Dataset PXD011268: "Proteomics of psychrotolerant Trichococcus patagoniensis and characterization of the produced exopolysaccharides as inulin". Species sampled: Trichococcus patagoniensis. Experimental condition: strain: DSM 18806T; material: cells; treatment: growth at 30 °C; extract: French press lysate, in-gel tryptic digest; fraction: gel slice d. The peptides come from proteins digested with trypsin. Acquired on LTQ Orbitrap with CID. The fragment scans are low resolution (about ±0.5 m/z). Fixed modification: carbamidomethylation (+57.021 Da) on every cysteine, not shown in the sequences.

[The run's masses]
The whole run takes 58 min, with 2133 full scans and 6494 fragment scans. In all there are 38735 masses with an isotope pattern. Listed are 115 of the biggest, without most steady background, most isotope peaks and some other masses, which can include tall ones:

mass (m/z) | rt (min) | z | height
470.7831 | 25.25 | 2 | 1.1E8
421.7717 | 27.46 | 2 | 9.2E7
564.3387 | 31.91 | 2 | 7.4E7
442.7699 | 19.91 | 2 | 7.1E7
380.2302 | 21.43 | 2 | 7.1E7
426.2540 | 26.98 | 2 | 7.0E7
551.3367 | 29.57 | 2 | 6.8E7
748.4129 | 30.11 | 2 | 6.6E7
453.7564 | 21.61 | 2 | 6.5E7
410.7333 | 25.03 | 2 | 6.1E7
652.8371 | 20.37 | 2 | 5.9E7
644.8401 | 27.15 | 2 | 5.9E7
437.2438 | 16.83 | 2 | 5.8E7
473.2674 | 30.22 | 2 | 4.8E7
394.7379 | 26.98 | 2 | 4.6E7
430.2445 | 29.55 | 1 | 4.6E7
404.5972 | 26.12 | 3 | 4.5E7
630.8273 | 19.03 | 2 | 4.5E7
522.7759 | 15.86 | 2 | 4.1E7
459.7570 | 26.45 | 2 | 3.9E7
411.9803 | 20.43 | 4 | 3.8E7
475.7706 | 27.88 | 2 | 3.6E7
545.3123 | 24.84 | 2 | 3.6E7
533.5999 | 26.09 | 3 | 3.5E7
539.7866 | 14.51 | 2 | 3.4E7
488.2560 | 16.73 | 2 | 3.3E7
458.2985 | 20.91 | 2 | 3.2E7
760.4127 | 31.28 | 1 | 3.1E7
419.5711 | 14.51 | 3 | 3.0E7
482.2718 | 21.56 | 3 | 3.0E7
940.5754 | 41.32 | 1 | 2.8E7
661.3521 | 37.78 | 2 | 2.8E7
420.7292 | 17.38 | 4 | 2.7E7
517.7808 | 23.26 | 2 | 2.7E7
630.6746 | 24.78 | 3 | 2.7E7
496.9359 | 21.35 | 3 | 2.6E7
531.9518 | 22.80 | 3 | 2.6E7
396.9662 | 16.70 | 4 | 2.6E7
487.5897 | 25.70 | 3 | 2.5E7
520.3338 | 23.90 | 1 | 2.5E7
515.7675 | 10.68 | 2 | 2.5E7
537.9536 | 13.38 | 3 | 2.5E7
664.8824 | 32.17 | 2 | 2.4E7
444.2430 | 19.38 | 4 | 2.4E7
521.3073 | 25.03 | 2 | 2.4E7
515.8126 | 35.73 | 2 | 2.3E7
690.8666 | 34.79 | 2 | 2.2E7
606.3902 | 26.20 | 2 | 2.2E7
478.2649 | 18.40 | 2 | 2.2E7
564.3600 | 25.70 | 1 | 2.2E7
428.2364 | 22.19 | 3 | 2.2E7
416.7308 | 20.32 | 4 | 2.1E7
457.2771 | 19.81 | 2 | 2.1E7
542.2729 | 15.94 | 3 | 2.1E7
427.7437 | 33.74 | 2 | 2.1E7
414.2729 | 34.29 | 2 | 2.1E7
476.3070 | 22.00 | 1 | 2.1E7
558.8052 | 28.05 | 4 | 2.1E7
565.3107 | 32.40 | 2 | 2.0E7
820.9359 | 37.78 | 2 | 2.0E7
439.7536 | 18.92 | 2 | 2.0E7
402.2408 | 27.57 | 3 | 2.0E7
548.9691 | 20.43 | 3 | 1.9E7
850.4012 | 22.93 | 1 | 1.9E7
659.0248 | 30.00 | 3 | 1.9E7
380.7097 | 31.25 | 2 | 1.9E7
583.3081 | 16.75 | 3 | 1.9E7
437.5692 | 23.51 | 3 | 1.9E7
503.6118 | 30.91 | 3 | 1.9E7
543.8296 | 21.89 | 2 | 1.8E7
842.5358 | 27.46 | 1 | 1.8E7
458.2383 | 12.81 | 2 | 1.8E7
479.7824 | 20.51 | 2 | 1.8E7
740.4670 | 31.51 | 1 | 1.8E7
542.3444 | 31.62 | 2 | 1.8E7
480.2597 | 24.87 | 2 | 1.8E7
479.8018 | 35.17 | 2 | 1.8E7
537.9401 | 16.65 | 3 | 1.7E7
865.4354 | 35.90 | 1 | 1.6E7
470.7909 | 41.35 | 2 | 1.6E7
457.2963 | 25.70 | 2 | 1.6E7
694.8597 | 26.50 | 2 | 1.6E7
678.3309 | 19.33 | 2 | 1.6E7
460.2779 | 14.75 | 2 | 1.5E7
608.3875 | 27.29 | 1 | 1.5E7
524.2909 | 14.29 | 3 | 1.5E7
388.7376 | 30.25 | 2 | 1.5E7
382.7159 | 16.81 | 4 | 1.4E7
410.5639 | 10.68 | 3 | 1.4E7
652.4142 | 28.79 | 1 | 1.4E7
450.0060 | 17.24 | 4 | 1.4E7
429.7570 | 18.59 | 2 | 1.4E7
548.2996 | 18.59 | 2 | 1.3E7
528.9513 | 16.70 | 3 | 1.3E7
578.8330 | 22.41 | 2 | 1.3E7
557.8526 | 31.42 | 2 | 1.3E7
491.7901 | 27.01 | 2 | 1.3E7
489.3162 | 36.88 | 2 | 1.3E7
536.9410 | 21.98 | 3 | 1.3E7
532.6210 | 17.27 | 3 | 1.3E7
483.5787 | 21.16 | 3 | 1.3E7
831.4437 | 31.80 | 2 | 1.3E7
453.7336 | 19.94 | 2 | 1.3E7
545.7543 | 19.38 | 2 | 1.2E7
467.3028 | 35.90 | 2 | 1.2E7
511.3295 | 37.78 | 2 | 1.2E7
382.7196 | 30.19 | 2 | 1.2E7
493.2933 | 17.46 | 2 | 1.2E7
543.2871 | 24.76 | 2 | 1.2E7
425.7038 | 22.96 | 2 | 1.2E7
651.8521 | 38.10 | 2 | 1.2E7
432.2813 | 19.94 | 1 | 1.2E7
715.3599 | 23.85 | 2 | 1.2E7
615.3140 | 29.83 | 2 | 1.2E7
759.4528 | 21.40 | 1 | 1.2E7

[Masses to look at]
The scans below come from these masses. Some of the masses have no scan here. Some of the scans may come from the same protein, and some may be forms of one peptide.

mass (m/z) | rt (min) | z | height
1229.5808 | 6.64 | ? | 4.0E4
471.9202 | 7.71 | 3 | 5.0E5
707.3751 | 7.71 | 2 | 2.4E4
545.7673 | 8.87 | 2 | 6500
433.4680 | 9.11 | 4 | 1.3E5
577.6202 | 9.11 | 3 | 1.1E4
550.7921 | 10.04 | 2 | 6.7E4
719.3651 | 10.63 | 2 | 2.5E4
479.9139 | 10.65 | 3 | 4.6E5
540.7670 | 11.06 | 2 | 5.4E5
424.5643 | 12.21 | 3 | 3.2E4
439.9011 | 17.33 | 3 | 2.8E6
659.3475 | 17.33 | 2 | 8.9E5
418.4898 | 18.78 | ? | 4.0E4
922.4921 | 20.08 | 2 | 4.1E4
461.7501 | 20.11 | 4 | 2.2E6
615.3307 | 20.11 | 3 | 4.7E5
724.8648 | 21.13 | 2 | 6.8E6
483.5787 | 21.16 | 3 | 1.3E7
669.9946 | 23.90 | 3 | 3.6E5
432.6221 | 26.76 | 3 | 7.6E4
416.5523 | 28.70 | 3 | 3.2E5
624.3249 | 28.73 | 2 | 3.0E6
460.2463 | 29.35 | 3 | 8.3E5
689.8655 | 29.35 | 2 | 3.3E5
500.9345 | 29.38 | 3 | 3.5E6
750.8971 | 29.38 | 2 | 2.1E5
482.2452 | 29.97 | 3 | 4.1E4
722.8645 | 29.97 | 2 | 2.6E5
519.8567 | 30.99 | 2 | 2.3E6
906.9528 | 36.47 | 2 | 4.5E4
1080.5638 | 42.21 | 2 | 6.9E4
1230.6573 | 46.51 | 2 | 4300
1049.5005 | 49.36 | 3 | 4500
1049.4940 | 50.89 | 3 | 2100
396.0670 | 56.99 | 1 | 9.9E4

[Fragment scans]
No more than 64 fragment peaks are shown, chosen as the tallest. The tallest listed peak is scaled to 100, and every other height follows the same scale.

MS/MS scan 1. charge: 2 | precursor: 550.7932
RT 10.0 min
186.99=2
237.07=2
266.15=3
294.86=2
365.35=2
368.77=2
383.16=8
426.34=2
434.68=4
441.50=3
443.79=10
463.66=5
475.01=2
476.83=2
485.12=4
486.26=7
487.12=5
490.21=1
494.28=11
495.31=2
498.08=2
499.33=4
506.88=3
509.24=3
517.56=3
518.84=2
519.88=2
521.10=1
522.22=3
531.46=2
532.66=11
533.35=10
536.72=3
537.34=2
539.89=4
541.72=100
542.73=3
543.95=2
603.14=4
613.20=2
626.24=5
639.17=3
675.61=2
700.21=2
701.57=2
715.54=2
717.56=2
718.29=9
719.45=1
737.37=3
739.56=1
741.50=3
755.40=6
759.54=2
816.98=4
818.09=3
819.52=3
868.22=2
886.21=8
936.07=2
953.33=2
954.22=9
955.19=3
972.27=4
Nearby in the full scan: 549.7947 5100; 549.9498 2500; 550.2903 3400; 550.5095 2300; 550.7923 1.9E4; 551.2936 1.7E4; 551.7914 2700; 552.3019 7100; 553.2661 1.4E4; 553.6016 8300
Match: LTMEKDVHK
Reliability: near certain, 99%
Identified fragments: 383.16 y3; 443.79 y7 2+; 494.28 y8 2+; 498.08 y4; 541.72 p-H2O 2+; 603.14 b5; 626.24 y5; 700.21 b6-H2O; 718.29 b6; 719.45 b6 M+1; 737.37 y6-H2O; 755.40 y6; 886.21 y7; 954.22 b8; 955.19 b8 M+1

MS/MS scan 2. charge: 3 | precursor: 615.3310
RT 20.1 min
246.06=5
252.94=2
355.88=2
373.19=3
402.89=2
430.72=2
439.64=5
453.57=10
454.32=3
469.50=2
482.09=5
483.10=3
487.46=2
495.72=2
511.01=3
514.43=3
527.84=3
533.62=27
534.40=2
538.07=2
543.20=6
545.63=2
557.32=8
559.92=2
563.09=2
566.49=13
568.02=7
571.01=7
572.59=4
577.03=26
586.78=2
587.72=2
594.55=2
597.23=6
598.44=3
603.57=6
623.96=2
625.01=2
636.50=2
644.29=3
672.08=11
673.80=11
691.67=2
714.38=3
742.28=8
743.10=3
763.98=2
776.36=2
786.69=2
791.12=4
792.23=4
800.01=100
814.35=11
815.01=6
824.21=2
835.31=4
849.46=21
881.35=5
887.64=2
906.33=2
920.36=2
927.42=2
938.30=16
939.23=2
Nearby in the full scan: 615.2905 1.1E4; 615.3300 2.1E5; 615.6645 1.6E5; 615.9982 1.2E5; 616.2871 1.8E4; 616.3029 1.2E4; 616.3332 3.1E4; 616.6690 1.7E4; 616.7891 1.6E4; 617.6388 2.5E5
Match: DTSLRVPHGGGGIVHDVK
Reliability: near certain, 99%
Identified fragments: 246.06 y2; 453.57 b8 2+; 482.09 b9 2+; 533.62 b16 3+; 566.49 b17 3+; 577.03 y17 3+; 586.78 y12 2+; 597.23 y5; 644.29 a6; 673.80 b14 2+; 714.38 y14 2+; 742.28 b15 2+; 800.01 b16 2+; 814.35 y16 2+; 849.46 b17 2+; 881.35 y9; 938.30 y10; 939.23 y10 M+1

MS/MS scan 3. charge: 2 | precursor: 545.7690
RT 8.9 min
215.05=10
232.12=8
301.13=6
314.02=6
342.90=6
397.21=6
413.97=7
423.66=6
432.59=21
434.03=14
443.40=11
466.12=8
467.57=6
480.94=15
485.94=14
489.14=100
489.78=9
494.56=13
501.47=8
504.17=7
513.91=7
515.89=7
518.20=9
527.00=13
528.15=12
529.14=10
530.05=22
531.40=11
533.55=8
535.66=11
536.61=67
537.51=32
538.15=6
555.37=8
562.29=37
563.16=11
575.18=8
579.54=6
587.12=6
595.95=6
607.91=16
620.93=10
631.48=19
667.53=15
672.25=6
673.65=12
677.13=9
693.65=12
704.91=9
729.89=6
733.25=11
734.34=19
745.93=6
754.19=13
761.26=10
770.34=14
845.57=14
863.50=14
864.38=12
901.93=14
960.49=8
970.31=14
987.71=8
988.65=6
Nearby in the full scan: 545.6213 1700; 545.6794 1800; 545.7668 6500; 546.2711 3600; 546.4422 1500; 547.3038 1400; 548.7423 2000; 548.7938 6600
Match: INEGDKMAGR
Reliability: near certain, 99%
Identified fragments: 215.05 y2-NH3; 232.12 y2; 397.21 b4-NH3; 434.03 y4; 489.14 y9 2+; 536.61 p-H2O 2+; 562.29 y5; 563.16 y5 M+1; 677.13 y6; 734.34 y7; 770.34 b7-H2O; 863.50 y8; 960.49 y9-NH3

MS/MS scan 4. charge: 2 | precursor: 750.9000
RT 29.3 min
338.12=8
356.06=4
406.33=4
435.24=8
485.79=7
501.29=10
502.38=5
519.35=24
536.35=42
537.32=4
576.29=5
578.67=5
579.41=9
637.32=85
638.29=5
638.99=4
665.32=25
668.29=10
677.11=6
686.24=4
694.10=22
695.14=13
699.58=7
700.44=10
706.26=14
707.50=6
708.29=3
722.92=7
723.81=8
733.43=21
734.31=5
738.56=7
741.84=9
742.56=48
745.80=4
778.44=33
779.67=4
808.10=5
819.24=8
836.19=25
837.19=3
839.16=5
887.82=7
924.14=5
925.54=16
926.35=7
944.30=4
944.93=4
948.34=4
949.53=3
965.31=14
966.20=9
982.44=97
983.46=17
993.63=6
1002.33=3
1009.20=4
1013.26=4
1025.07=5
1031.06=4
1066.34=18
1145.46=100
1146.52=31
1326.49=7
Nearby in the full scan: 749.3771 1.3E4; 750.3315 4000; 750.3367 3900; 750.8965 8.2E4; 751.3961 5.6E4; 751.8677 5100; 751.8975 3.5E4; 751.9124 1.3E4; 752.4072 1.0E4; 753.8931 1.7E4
Match: INKYGFIETPYR
Reliability: near certain, 99%
Identified fragments: 356.06 b3; 435.24 y3; 501.29 b4-H2O; 519.35 b4; 536.35 y4; 537.32 y4 M+1; 576.29 b5; 637.32 y10 2+; 665.32 y5; 706.26 b6-NH3; 741.84 p-H2O 2+; 778.44 y6; 925.54 y7; 926.35 y7 M+1; 948.34 b8-NH3; 965.31 b8; 966.20 b8 M+1; 982.44 y8; 983.46 y8 M+1; 1066.34 b9; 1145.46 y9; 1146.52 y9 M+1; 1326.49 b11

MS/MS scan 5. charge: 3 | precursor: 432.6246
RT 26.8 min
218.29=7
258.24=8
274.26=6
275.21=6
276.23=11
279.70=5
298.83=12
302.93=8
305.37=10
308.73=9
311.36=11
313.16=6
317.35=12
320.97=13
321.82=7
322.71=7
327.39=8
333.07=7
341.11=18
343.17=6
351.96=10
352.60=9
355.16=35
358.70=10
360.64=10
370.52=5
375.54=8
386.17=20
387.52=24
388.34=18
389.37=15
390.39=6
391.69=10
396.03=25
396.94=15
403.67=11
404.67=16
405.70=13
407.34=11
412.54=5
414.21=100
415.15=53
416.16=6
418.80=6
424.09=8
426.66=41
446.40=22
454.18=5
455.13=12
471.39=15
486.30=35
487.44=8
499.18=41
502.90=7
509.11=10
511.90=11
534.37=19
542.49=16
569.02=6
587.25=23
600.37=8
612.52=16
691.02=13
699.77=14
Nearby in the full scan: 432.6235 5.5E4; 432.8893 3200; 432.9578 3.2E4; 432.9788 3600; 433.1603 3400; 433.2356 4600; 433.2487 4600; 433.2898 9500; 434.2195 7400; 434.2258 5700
Match: TRKIPLTVLVR
Reliability: near certain, 99%
Identified fragments: 258.24 b2; 274.26 y2; 298.83 b5 2+; 355.16 b6 2+; 386.17 b3; 426.66 p-H2O 3+; 486.30 y4; 487.44 y4 M+1; 499.18 b4; 511.90 b9 2+; 587.25 y5

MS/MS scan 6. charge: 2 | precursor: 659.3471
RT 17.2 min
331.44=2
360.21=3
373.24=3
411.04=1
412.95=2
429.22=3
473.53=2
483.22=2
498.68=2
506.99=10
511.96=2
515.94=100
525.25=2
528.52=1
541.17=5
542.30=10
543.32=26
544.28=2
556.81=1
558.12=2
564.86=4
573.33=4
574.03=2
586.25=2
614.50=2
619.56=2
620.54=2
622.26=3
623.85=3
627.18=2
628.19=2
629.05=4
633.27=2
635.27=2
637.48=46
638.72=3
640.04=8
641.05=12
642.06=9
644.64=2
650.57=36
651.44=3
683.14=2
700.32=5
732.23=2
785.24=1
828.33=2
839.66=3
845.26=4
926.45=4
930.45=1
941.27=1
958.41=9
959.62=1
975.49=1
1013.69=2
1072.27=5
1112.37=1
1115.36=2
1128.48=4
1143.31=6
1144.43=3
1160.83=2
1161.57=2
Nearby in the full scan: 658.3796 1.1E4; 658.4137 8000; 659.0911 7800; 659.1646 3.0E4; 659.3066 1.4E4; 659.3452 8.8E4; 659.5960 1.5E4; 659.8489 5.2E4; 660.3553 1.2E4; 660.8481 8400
Match: TADSSRNLLNAR
Reliability: near certain, 99%
Identified fragments: 360.21 y3; 515.94 y9 2+; 573.33 y10 2+; 586.25 y5; 650.57 p-H2O 2+; 700.32 y6; 732.23 b7; 845.26 b8; 926.45 y8-NH3; 958.41 b9; 1072.27 b10; 1128.48 y10-NH3; 1143.31 b11; 1144.43 b11 M+1

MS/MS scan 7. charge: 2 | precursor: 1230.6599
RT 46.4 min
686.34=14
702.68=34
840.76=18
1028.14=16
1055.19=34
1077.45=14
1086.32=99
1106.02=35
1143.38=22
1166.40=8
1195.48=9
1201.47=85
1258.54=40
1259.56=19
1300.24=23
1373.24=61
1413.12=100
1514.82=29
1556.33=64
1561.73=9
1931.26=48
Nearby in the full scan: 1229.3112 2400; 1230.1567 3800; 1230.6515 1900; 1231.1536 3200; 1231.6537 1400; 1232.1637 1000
Match: LYNQILAETLVDPETGEIIAEK selected as M+1
Reliability: toss-up, 60%
Close rivals: something unlisted (toss-up, 40%)
Identified fragments: 1086.32 y10; 1201.47 y11; 1258.54 b11; 1259.56 b11 M+1; 1300.24 y12; 1514.82 y14

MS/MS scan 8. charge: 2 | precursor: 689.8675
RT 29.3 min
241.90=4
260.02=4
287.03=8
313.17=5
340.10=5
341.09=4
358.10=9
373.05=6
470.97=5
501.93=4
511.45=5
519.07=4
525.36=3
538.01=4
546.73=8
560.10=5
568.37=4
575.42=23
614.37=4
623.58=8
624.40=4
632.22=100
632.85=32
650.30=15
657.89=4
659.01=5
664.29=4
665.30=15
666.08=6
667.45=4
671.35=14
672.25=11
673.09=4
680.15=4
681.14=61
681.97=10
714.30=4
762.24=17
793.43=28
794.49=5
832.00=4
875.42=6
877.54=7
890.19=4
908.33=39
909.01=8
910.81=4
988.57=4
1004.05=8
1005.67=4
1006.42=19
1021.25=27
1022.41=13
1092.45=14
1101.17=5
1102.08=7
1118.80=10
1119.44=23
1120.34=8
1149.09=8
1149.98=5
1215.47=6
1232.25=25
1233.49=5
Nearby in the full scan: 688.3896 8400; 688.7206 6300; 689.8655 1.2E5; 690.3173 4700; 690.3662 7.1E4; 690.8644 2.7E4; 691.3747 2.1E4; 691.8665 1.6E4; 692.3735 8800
Match: DNGALDKYEIIK
Reliability: near certain, 99%
Identified fragments: 260.02 y2; 287.03 b3; 340.10 b4-H2O; 358.10 b4; 373.05 y3; 470.97 b5; 511.45 y8 2+; 546.73 y9 2+; 575.42 y10 2+; 632.22 y11 2+; 665.30 y5; 681.14 p-H2O 2+; 714.30 b7; 793.43 y6; 794.49 y6 M+1; 908.33 y7; 1006.42 b9; 1021.25 y8; 1022.41 y8 M+1; 1092.45 y9; 1119.44 b10; 1120.34 b10 M+1; 1215.47 b11-NH3

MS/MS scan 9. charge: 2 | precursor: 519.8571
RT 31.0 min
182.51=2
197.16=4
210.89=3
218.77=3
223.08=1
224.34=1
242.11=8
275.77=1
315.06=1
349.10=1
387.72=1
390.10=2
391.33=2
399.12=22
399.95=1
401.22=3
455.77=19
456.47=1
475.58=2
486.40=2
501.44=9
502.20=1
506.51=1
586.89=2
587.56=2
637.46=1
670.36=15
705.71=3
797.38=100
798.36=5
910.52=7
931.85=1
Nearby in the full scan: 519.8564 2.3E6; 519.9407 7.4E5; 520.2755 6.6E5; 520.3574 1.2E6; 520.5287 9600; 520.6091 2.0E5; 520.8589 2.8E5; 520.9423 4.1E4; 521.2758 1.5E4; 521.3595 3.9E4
Match: KIPLTVLVR
Reliability: near certain, 99%
Identified fragments: 242.11 b2; 399.12 y7 2+; 455.77 y8 2+; 486.40 y4; 797.38 y7; 798.36 y7 M+1; 910.52 y8

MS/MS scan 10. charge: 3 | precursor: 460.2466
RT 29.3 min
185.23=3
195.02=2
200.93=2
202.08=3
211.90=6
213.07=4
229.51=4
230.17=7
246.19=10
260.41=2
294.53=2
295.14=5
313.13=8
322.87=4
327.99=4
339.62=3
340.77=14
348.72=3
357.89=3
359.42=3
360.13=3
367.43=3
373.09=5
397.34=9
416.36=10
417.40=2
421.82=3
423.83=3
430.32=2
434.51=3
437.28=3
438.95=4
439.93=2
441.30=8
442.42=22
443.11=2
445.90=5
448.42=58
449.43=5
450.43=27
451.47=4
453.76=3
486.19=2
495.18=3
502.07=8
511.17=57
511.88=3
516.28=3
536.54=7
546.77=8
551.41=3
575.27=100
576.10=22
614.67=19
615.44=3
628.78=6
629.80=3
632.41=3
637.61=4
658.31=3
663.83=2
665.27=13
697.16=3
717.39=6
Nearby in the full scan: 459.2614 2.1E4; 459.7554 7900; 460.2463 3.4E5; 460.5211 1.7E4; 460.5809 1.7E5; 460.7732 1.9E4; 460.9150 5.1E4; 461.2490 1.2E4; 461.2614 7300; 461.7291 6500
The same neutral mass as scan 8, at another charge and at about the same time. Shared peaks include scan 8's y3, y5, y8 2+, y9 2+ and y10 2+.
Match: DNGALDKYEIIK
Reliability: near certain, 99%
Identified fragments: 373.09 y3; 397.34 y6 2+; 511.17 y8 2+; 546.77 y9 2+; 575.27 y10 2+; 665.27 y5

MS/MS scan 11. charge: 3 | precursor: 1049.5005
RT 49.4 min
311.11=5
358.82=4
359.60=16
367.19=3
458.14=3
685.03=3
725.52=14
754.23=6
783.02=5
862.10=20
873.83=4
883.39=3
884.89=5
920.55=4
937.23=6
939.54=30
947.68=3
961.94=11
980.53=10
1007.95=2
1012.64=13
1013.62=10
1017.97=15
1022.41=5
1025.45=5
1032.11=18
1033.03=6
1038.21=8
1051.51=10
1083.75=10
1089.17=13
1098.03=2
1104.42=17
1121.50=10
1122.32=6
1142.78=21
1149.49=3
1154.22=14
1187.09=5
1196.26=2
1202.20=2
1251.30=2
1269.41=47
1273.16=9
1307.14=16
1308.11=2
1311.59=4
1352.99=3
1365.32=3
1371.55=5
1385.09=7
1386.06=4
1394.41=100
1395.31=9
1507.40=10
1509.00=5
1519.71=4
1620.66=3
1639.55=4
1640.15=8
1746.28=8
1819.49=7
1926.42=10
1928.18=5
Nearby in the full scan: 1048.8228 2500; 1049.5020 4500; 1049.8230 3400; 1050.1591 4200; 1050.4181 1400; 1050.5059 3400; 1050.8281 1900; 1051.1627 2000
Match: IM(ox)PEEDMPYM(ox)PDGTPVDIMLNPLGVPSR
Reliability: toss-up, 50%
Close rivals: IMPEEDM(ox)PYM(ox)PDGTPVDIMLNPLGVPSR (toss-up, 40%)
These differ only in where the modification sits.
Identified fragments (first sequence): 458.14 y4; 725.52 y7; 862.10 b7; 939.54 y18 2+; 1083.75 y10; 1089.17 b19-H2O 2+; 1098.03 b19 2+; 1104.42 b9-H2O; 1142.78 y21 2+; 1269.41 b10; 1311.59 y12; 1394.41 b25 2+; 1639.55 b14

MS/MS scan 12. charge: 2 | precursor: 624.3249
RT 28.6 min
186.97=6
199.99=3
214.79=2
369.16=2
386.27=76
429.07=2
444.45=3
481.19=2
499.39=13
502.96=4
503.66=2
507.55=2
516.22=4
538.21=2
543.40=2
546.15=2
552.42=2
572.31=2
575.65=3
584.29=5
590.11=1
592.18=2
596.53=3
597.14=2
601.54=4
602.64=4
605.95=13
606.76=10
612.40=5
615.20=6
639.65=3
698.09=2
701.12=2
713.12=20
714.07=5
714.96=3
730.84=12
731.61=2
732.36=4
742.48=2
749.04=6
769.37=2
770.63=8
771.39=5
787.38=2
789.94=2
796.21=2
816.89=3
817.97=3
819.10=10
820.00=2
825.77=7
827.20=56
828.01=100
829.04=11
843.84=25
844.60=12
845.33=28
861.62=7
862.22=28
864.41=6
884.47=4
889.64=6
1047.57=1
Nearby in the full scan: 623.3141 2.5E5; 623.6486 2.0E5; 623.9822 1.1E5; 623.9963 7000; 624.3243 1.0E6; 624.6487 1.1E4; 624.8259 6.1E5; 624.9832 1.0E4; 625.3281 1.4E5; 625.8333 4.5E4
Match: ESFGNTLIPNR
Reliability: near certain, 99%
Identified fragments: 386.27 y3; 499.39 y4; 516.22 y9 2+; 615.20 p-H2O 2+; 713.12 y6; 714.07 y6 M+1; 749.04 b7; 827.20 y7; 845.33 b8-NH3; 862.22 b8; 884.47 y8

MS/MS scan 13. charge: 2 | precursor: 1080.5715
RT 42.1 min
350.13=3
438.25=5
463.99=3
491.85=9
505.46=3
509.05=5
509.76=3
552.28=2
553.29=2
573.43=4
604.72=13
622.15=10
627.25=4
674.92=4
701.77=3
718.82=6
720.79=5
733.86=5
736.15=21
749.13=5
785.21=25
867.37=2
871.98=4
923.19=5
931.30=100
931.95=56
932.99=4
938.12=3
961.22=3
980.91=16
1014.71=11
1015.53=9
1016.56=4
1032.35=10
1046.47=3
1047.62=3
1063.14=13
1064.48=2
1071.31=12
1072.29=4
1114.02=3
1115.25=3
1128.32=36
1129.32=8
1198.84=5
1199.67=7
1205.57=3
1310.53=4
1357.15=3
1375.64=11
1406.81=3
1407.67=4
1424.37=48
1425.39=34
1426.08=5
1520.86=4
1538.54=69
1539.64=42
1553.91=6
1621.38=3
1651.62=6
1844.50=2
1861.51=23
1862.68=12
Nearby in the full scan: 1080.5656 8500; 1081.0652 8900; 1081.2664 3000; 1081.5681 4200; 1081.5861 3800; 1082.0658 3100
Match: QAVPLINPQAPFVGTGMEYK
Reliability: near certain, 99%
Identified fragments: 491.85 b5-NH3; 509.05 b5; 622.15 b6; 627.25 y5; 736.15 b7; 785.21 y7; 931.30 y17 2+; 961.22 b9; 980.91 y18 2+; 1032.35 b10; 1071.31 p-H2O 2+; 1128.32 y10; 1310.53 y12-NH3; 1375.64 b13; 1424.37 y13; 1425.39 y13 M+1; 1538.54 y14; 1539.64 y14 M+1; 1651.62 y15; 1861.51 y17; 1862.68 y17 M+1

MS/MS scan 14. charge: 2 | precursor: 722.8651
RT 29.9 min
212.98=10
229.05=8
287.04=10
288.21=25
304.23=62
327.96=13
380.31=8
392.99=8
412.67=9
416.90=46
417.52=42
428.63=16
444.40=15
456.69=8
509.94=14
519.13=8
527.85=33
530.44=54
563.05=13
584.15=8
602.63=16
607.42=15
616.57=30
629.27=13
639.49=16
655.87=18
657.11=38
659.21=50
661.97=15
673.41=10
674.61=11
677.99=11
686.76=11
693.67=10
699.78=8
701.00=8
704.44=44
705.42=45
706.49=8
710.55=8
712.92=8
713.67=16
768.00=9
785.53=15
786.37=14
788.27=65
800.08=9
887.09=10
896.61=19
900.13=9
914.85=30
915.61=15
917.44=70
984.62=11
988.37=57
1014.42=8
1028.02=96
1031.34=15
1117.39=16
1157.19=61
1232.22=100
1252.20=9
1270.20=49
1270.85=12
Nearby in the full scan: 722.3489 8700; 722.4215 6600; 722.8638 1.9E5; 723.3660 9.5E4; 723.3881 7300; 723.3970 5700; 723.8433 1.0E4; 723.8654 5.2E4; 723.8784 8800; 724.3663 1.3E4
Match: VLDEAEEEIELR
Reliability: near certain, 99%
Identified fragments: 212.98 b2; 288.21 y2; 327.96 b3; 416.90 y3; 527.85 b5; 530.44 y4; 616.57 y10 2+; 657.11 b6; 659.21 y5; 673.41 y11 2+; 713.67 p-H2O 2+; 788.27 y6; 917.44 y7; 988.37 y8; 1117.39 y9; 1157.19 b10; 1232.22 y10; 1270.20 b11

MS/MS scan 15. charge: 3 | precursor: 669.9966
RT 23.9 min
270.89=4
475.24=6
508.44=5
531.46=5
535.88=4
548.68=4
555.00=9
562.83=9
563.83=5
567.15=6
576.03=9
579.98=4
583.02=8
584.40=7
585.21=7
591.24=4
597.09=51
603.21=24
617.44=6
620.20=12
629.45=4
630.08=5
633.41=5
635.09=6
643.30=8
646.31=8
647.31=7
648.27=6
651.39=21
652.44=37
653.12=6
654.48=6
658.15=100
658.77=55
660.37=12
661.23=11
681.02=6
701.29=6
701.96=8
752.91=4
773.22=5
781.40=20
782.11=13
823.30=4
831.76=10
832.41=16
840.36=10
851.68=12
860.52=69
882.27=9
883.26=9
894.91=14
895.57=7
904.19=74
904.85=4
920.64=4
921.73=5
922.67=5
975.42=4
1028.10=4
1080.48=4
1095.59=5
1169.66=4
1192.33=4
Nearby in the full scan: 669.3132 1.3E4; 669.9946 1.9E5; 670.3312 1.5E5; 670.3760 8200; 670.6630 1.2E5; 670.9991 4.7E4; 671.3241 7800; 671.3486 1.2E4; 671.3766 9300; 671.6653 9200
Match: SNSGTCYNQRPIVALGDR
Reliability: near certain, 99%
Identified fragments: 531.46 y5; 562.83 y10 2+; 576.03 b10-H2O 2+; 597.09 y16-H2O 3+; 603.21 y16 3+; 620.20 y11 2+; 633.41 b11 2+; 701.29 y12 2+; 781.40 y13 2+; 832.41 y14 2+; 840.36 y8; 860.52 y15 2+; 894.91 y16-H2O 2+; 904.19 y16 2+

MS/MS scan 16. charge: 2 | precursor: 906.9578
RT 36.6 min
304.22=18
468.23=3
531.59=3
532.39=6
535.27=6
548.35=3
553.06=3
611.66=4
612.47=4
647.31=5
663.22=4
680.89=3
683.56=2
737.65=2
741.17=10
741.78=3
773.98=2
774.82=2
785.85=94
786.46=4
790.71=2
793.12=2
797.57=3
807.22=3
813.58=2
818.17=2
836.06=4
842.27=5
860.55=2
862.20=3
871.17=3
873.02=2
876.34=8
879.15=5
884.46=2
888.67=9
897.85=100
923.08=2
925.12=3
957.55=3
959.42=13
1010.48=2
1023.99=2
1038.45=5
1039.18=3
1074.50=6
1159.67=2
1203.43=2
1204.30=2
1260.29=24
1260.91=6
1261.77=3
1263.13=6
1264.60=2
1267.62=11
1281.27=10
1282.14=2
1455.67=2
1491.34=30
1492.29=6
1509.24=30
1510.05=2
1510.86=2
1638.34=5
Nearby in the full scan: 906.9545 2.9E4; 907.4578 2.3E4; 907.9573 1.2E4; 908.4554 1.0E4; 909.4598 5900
Match: ELPNVGEDALKDLDER
Reliability: near certain, 99%
Identified fragments: 304.22 y2; 532.39 y4; 535.27 b5-H2O; 553.06 b5; 647.31 y5; 785.85 y14 2+; 888.67 y7; 897.85 p-H2O 2+; 959.42 y8; 1010.48 a10; 1038.45 b10; 1074.50 y9; 1203.43 y10; 1204.30 y10 M+1; 1260.29 y11; 1264.60 b12-NH3; 1281.27 b12; 1282.14 b12 M+1; 1455.67 y13-H2O

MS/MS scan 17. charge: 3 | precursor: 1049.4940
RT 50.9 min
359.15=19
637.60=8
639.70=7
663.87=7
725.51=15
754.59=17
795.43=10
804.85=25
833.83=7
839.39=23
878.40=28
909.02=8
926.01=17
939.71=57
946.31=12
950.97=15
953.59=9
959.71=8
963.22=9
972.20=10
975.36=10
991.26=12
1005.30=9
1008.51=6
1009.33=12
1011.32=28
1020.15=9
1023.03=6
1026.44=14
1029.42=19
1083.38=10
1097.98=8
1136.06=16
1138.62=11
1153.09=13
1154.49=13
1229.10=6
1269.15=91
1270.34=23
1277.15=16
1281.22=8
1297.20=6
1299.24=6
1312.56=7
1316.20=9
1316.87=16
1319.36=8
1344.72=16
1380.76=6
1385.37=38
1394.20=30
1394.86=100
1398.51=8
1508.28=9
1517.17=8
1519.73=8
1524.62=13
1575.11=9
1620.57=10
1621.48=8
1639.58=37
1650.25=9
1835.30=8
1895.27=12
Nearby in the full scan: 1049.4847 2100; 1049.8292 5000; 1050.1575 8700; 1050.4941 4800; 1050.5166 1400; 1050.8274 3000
Match: IM(ox)PEEDM(ox)PYMPDGTPVDIMLNPLGVPSR
Reliability: very likely, 90%
Close rivals: IMPEEDM(ox)PYM(ox)PDGTPVDIMLNPLGVPSR (long shot, 5%)
These differ only in where the modification sits.
Identified fragments (first sequence): 359.15 y3; 725.51 y7; 754.59 y14 2+; 804.85 y15 2+; 833.83 y16 2+; 839.39 y8; 878.40 b7; 939.71 y18 2+; 975.36 b8; 1005.30 y19 2+; 1083.38 y10; 1097.98 b19 2+; 1138.62 b9; 1154.49 b20 2+; 1269.15 b10; 1270.34 b10 M+1; 1316.87 b23 2+; 1385.37 b25-H2O 2+; 1394.86 b25 2+; 1508.28 y27-H2O 2+; 1517.17 y27 2+; 1639.58 b14

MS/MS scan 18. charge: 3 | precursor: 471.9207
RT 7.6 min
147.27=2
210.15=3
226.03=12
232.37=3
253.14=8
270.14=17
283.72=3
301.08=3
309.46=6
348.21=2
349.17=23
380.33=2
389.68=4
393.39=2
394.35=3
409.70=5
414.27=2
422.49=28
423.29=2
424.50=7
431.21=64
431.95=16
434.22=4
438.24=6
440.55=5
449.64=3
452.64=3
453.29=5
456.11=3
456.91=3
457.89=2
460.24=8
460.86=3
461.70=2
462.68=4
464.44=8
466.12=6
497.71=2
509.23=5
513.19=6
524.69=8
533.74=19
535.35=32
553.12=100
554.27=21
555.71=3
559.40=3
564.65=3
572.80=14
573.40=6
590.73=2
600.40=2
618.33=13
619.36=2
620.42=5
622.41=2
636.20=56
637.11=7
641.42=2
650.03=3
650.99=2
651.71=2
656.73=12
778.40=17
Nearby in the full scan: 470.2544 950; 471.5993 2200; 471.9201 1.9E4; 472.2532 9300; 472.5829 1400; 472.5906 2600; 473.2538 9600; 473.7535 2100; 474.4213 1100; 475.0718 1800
Match: LRPGEPKTADSSR
Reliability: near certain, 99%
Identified fragments: 253.14 b2-NH3; 270.14 b2; 349.17 y3; 431.21 y8 2+; 533.74 b10 2+; 535.35 y5; 553.12 b5; 554.27 b5 M+1; 572.80 y11 2+; 618.33 y6-H2O; 619.36 y6-H2O M+1; 620.42 b12 2+; 636.20 y6; 637.11 y6 M+1; 778.40 b7

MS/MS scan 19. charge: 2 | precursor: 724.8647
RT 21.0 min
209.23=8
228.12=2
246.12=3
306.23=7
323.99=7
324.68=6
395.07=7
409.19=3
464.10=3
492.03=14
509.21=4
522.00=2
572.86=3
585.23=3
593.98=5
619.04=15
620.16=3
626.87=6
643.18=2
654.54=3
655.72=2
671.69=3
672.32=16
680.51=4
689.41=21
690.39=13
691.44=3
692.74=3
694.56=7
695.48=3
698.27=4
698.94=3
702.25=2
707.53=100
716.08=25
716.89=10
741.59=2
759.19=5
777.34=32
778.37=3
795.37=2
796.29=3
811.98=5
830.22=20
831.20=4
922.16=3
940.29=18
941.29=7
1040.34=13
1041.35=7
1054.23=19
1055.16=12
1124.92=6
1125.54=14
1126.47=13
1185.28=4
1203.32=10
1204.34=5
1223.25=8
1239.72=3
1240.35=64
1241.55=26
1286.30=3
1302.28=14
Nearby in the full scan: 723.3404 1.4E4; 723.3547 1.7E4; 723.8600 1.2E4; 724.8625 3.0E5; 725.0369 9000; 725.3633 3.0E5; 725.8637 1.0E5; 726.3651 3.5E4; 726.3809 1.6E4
Match: AHDANYSAPIYVK
Reliability: near certain, 99%
Identified fragments: 209.23 b2; 228.12 y2-H2O; 246.12 y2; 323.99 b3; 395.07 b4; 409.19 y3; 492.03 b5-NH3; 509.21 b5; 619.04 y5; 620.16 y5 M+1; 672.32 b6 or y6-H2O; 689.41 y12 2+; 716.08 p-H2O 2+; 759.19 b7; 777.34 y7; 778.37 y7 M+1; 830.22 b8; 831.20 b8 M+1; 940.29 y8; 941.29 y8 M+1; 1040.34 b10; 1041.35 b10 M+1; 1054.23 y9; 1055.16 y9 M+1; 1125.54 y10; 1126.47 y10 M+1; 1185.28 b11-H2O; 1203.32 b11; 1204.34 b11 M+1; 1240.35 y11; 1302.28 b12

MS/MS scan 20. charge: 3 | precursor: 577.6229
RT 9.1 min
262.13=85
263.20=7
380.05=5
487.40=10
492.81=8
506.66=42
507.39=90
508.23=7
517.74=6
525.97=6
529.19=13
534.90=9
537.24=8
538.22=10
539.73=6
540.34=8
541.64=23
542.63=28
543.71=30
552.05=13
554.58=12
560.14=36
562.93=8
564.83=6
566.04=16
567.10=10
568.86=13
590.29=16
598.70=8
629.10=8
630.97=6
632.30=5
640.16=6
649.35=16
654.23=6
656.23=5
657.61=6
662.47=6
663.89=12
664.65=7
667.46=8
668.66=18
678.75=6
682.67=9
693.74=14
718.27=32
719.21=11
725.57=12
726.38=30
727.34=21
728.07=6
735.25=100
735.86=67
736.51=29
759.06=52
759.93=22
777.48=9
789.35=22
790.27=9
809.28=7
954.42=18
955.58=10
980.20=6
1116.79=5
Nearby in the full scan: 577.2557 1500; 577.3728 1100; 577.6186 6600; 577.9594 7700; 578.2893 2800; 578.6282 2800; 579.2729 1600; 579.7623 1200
Compared with scan 1, the neutral mass is about 630.28 Da heavier. The peaks in common include that scan's b6 and b8. Moved by the same mass, divided by the ion's charge: that scan's y7 2+ to 759.06 (y13 2+ here), y8 2+ to 809.28 (y14 2+ here).
Match: LTMEKDVHKNASDSR
Reliability: near certain, 99%
Identified fragments: 262.13 y2; 507.39 y9 2+; 541.64 b9 2+; 564.83 y10 2+; 598.70 b10 2+; 629.10 y11 2+; 632.30 y6-NH3; 649.35 y6; 693.74 y12 2+; 718.27 b6; 719.21 b6 M+1; 726.38 b13-H2O 2+; 735.25 b13 2+; 759.06 y13 2+; 777.48 y7; 809.28 y14 2+; 954.42 b8; 955.58 b8 M+1

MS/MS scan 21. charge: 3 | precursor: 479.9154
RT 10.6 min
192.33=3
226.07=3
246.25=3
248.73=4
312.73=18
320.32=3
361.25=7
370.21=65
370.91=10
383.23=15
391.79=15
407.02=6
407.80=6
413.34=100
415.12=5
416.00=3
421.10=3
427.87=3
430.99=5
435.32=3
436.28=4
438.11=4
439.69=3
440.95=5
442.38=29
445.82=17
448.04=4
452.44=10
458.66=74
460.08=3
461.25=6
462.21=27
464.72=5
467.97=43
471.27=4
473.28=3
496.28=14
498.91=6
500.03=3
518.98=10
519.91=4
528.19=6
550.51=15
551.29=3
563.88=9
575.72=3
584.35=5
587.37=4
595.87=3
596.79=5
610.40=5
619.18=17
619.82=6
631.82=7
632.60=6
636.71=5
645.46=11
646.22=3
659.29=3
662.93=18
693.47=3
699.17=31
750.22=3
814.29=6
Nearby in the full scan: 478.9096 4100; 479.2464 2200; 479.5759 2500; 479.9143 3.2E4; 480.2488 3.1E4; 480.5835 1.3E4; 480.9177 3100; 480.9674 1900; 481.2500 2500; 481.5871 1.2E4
Match: LSHM(ox)VDDKLHAR
Reliability: near certain, 99%
Identified fragments: 246.25 y2; 312.73 y5 2+ or y8-H2O 3+; 370.21 y6 2+; 383.23 y3; 413.34 y10 3+; 427.87 y7 2+; 442.38 y11 3+; 496.28 y4; 584.35 b5; 619.18 y10 2+; 662.93 y11 2+; 699.17 b6; 814.29 b7

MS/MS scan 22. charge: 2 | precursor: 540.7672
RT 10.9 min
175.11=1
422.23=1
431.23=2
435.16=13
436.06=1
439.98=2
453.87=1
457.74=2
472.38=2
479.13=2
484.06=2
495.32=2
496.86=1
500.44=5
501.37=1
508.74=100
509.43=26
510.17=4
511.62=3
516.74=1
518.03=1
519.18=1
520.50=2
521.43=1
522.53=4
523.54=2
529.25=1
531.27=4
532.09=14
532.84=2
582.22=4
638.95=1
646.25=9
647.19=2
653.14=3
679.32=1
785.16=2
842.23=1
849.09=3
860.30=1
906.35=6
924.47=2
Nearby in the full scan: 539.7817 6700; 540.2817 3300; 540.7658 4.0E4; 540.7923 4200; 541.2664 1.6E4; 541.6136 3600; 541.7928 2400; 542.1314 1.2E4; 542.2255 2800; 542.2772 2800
Match: RYDM(ox)APVGR
Reliability: near certain, 99%
Identified fragments: 435.16 b3; 436.06 b3 M+1; 582.22 b4; 646.25 y6; 647.19 y6 M+1; 653.14 b5; 924.47 y8

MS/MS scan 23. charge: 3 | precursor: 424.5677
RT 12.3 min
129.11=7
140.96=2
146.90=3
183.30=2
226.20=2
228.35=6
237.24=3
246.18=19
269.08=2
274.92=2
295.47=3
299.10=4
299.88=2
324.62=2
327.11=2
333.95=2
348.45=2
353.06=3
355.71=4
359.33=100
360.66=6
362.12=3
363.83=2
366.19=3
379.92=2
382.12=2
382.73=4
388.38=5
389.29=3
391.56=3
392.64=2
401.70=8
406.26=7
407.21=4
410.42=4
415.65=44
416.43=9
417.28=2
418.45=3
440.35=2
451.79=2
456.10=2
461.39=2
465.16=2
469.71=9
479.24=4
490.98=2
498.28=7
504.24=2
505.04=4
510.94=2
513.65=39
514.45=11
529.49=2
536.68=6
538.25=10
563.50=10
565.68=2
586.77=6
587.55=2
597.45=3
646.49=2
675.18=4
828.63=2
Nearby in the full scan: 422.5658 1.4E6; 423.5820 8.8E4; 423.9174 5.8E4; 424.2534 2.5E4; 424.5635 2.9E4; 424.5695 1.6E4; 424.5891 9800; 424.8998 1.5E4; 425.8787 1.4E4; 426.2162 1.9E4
Compared with scan 2, the neutral mass is about 572.29 Da lighter. Recurring here: scan 2's y2 and y12 2+. Moved by the same mass, divided by the ion's charge: scan 2's b16 2+ to 513.65 (b11 2+ here), b17 2+ to 563.50 (b12 2+ here).
Match: VPHGGGGIVHDVK
Reliability: near certain, 99%
Identified fragments: 146.90 y1; 246.18 y2; 355.71 y6 2+; 359.33 y11 3+; 469.71 y10 2+; 498.28 y4; 513.65 b11 2+; 538.25 y11 2+; 563.50 b12 2+; 586.77 y12 2+; 675.18 b8

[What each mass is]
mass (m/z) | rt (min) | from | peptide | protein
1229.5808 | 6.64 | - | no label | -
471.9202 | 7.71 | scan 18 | LRPGEPKTADSSR | rpoB
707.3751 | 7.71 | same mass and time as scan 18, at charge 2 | LRPGEPKTADSSR | rpoB
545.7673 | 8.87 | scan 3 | INEGDKMAGR | rpoB
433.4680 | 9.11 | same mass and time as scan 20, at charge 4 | LTMEKDVHKNASDSR | rpoB
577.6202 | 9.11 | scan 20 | LTMEKDVHKNASDSR | rpoB
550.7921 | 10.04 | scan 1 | LTMEKDVHK | rpoB
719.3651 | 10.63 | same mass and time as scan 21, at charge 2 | LSHM(ox)VDDKLHAR | rpoB
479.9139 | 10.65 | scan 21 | LSHM(ox)VDDKLHAR | rpoB
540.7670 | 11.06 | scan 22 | RYDM(ox)APVGR | rpoB
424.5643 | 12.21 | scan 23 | VPHGGGGIVHDVK | rpoB
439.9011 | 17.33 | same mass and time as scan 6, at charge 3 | TADSSRNLLNAR | rpoB
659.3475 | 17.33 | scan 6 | TADSSRNLLNAR | rpoB
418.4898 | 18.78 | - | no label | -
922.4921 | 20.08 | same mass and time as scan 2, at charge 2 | DTSLRVPHGGGGIVHDVK | rpoB
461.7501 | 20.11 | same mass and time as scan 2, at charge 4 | DTSLRVPHGGGGIVHDVK | rpoB
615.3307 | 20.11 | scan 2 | DTSLRVPHGGGGIVHDVK | rpoB
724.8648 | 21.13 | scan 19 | AHDANYSAPIYVK | rpoB
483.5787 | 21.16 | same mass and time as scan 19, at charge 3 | AHDANYSAPIYVK | rpoB
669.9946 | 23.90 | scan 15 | SNSGTCYNQRPIVALGDR | rpoB
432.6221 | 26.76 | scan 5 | TRKIPLTVLVR | rpoB
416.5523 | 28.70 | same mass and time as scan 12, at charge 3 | ESFGNTLIPNR | rpoB
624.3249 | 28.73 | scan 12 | ESFGNTLIPNR | rpoB
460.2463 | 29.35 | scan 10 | DNGALDKYEIIK | rpoB
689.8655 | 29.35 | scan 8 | DNGALDKYEIIK | rpoB
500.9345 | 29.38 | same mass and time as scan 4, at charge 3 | INKYGFIETPYR | rpoB
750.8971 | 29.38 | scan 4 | INKYGFIETPYR | rpoB
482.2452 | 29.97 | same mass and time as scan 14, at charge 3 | VLDEAEEEIELR | rpoB
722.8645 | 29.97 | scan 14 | VLDEAEEEIELR | rpoB
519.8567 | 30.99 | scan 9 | KIPLTVLVR | rpoB
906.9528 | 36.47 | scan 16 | ELPNVGEDALKDLDER | rpoB
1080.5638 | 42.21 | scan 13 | QAVPLINPQAPFVGTGMEYK | rpoB
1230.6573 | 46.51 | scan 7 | LYNQILAETLVDPETGEIIAEK selected as M+1 (uncertain) | rpoB, if the peptide is right
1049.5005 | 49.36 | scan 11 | IM(ox)PEEDMPYM(ox)PDGTPVDIMLNPLGVPSR (site uncertain) | rpoB
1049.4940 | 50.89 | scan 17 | IM(ox)PEEDM(ox)PYMPDGTPVDIMLNPLGVPSR (site uncertain) | rpoB
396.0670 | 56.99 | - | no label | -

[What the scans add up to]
- Scans 1, 2, 3, 4, 5, 6, 8, 9, 10, 11, 12, 13, 14, 15, 16, 17, 18, 19, 20, 21, 22 and 23: 20 peptides of DNA-directed RNA polymerase subunit beta (rpoB, A0A2T5IJE2). These scans cover residues 83-95, 156-166, 187-197, 219-233, 245-263, 269-277, 541-552, 650-669, 699-710, 714-731, 808-823, 870-887, 915-924, 934-961, 1036-1047 and 1140-1151 of its 1175 residues. Scan 7 may belong here too.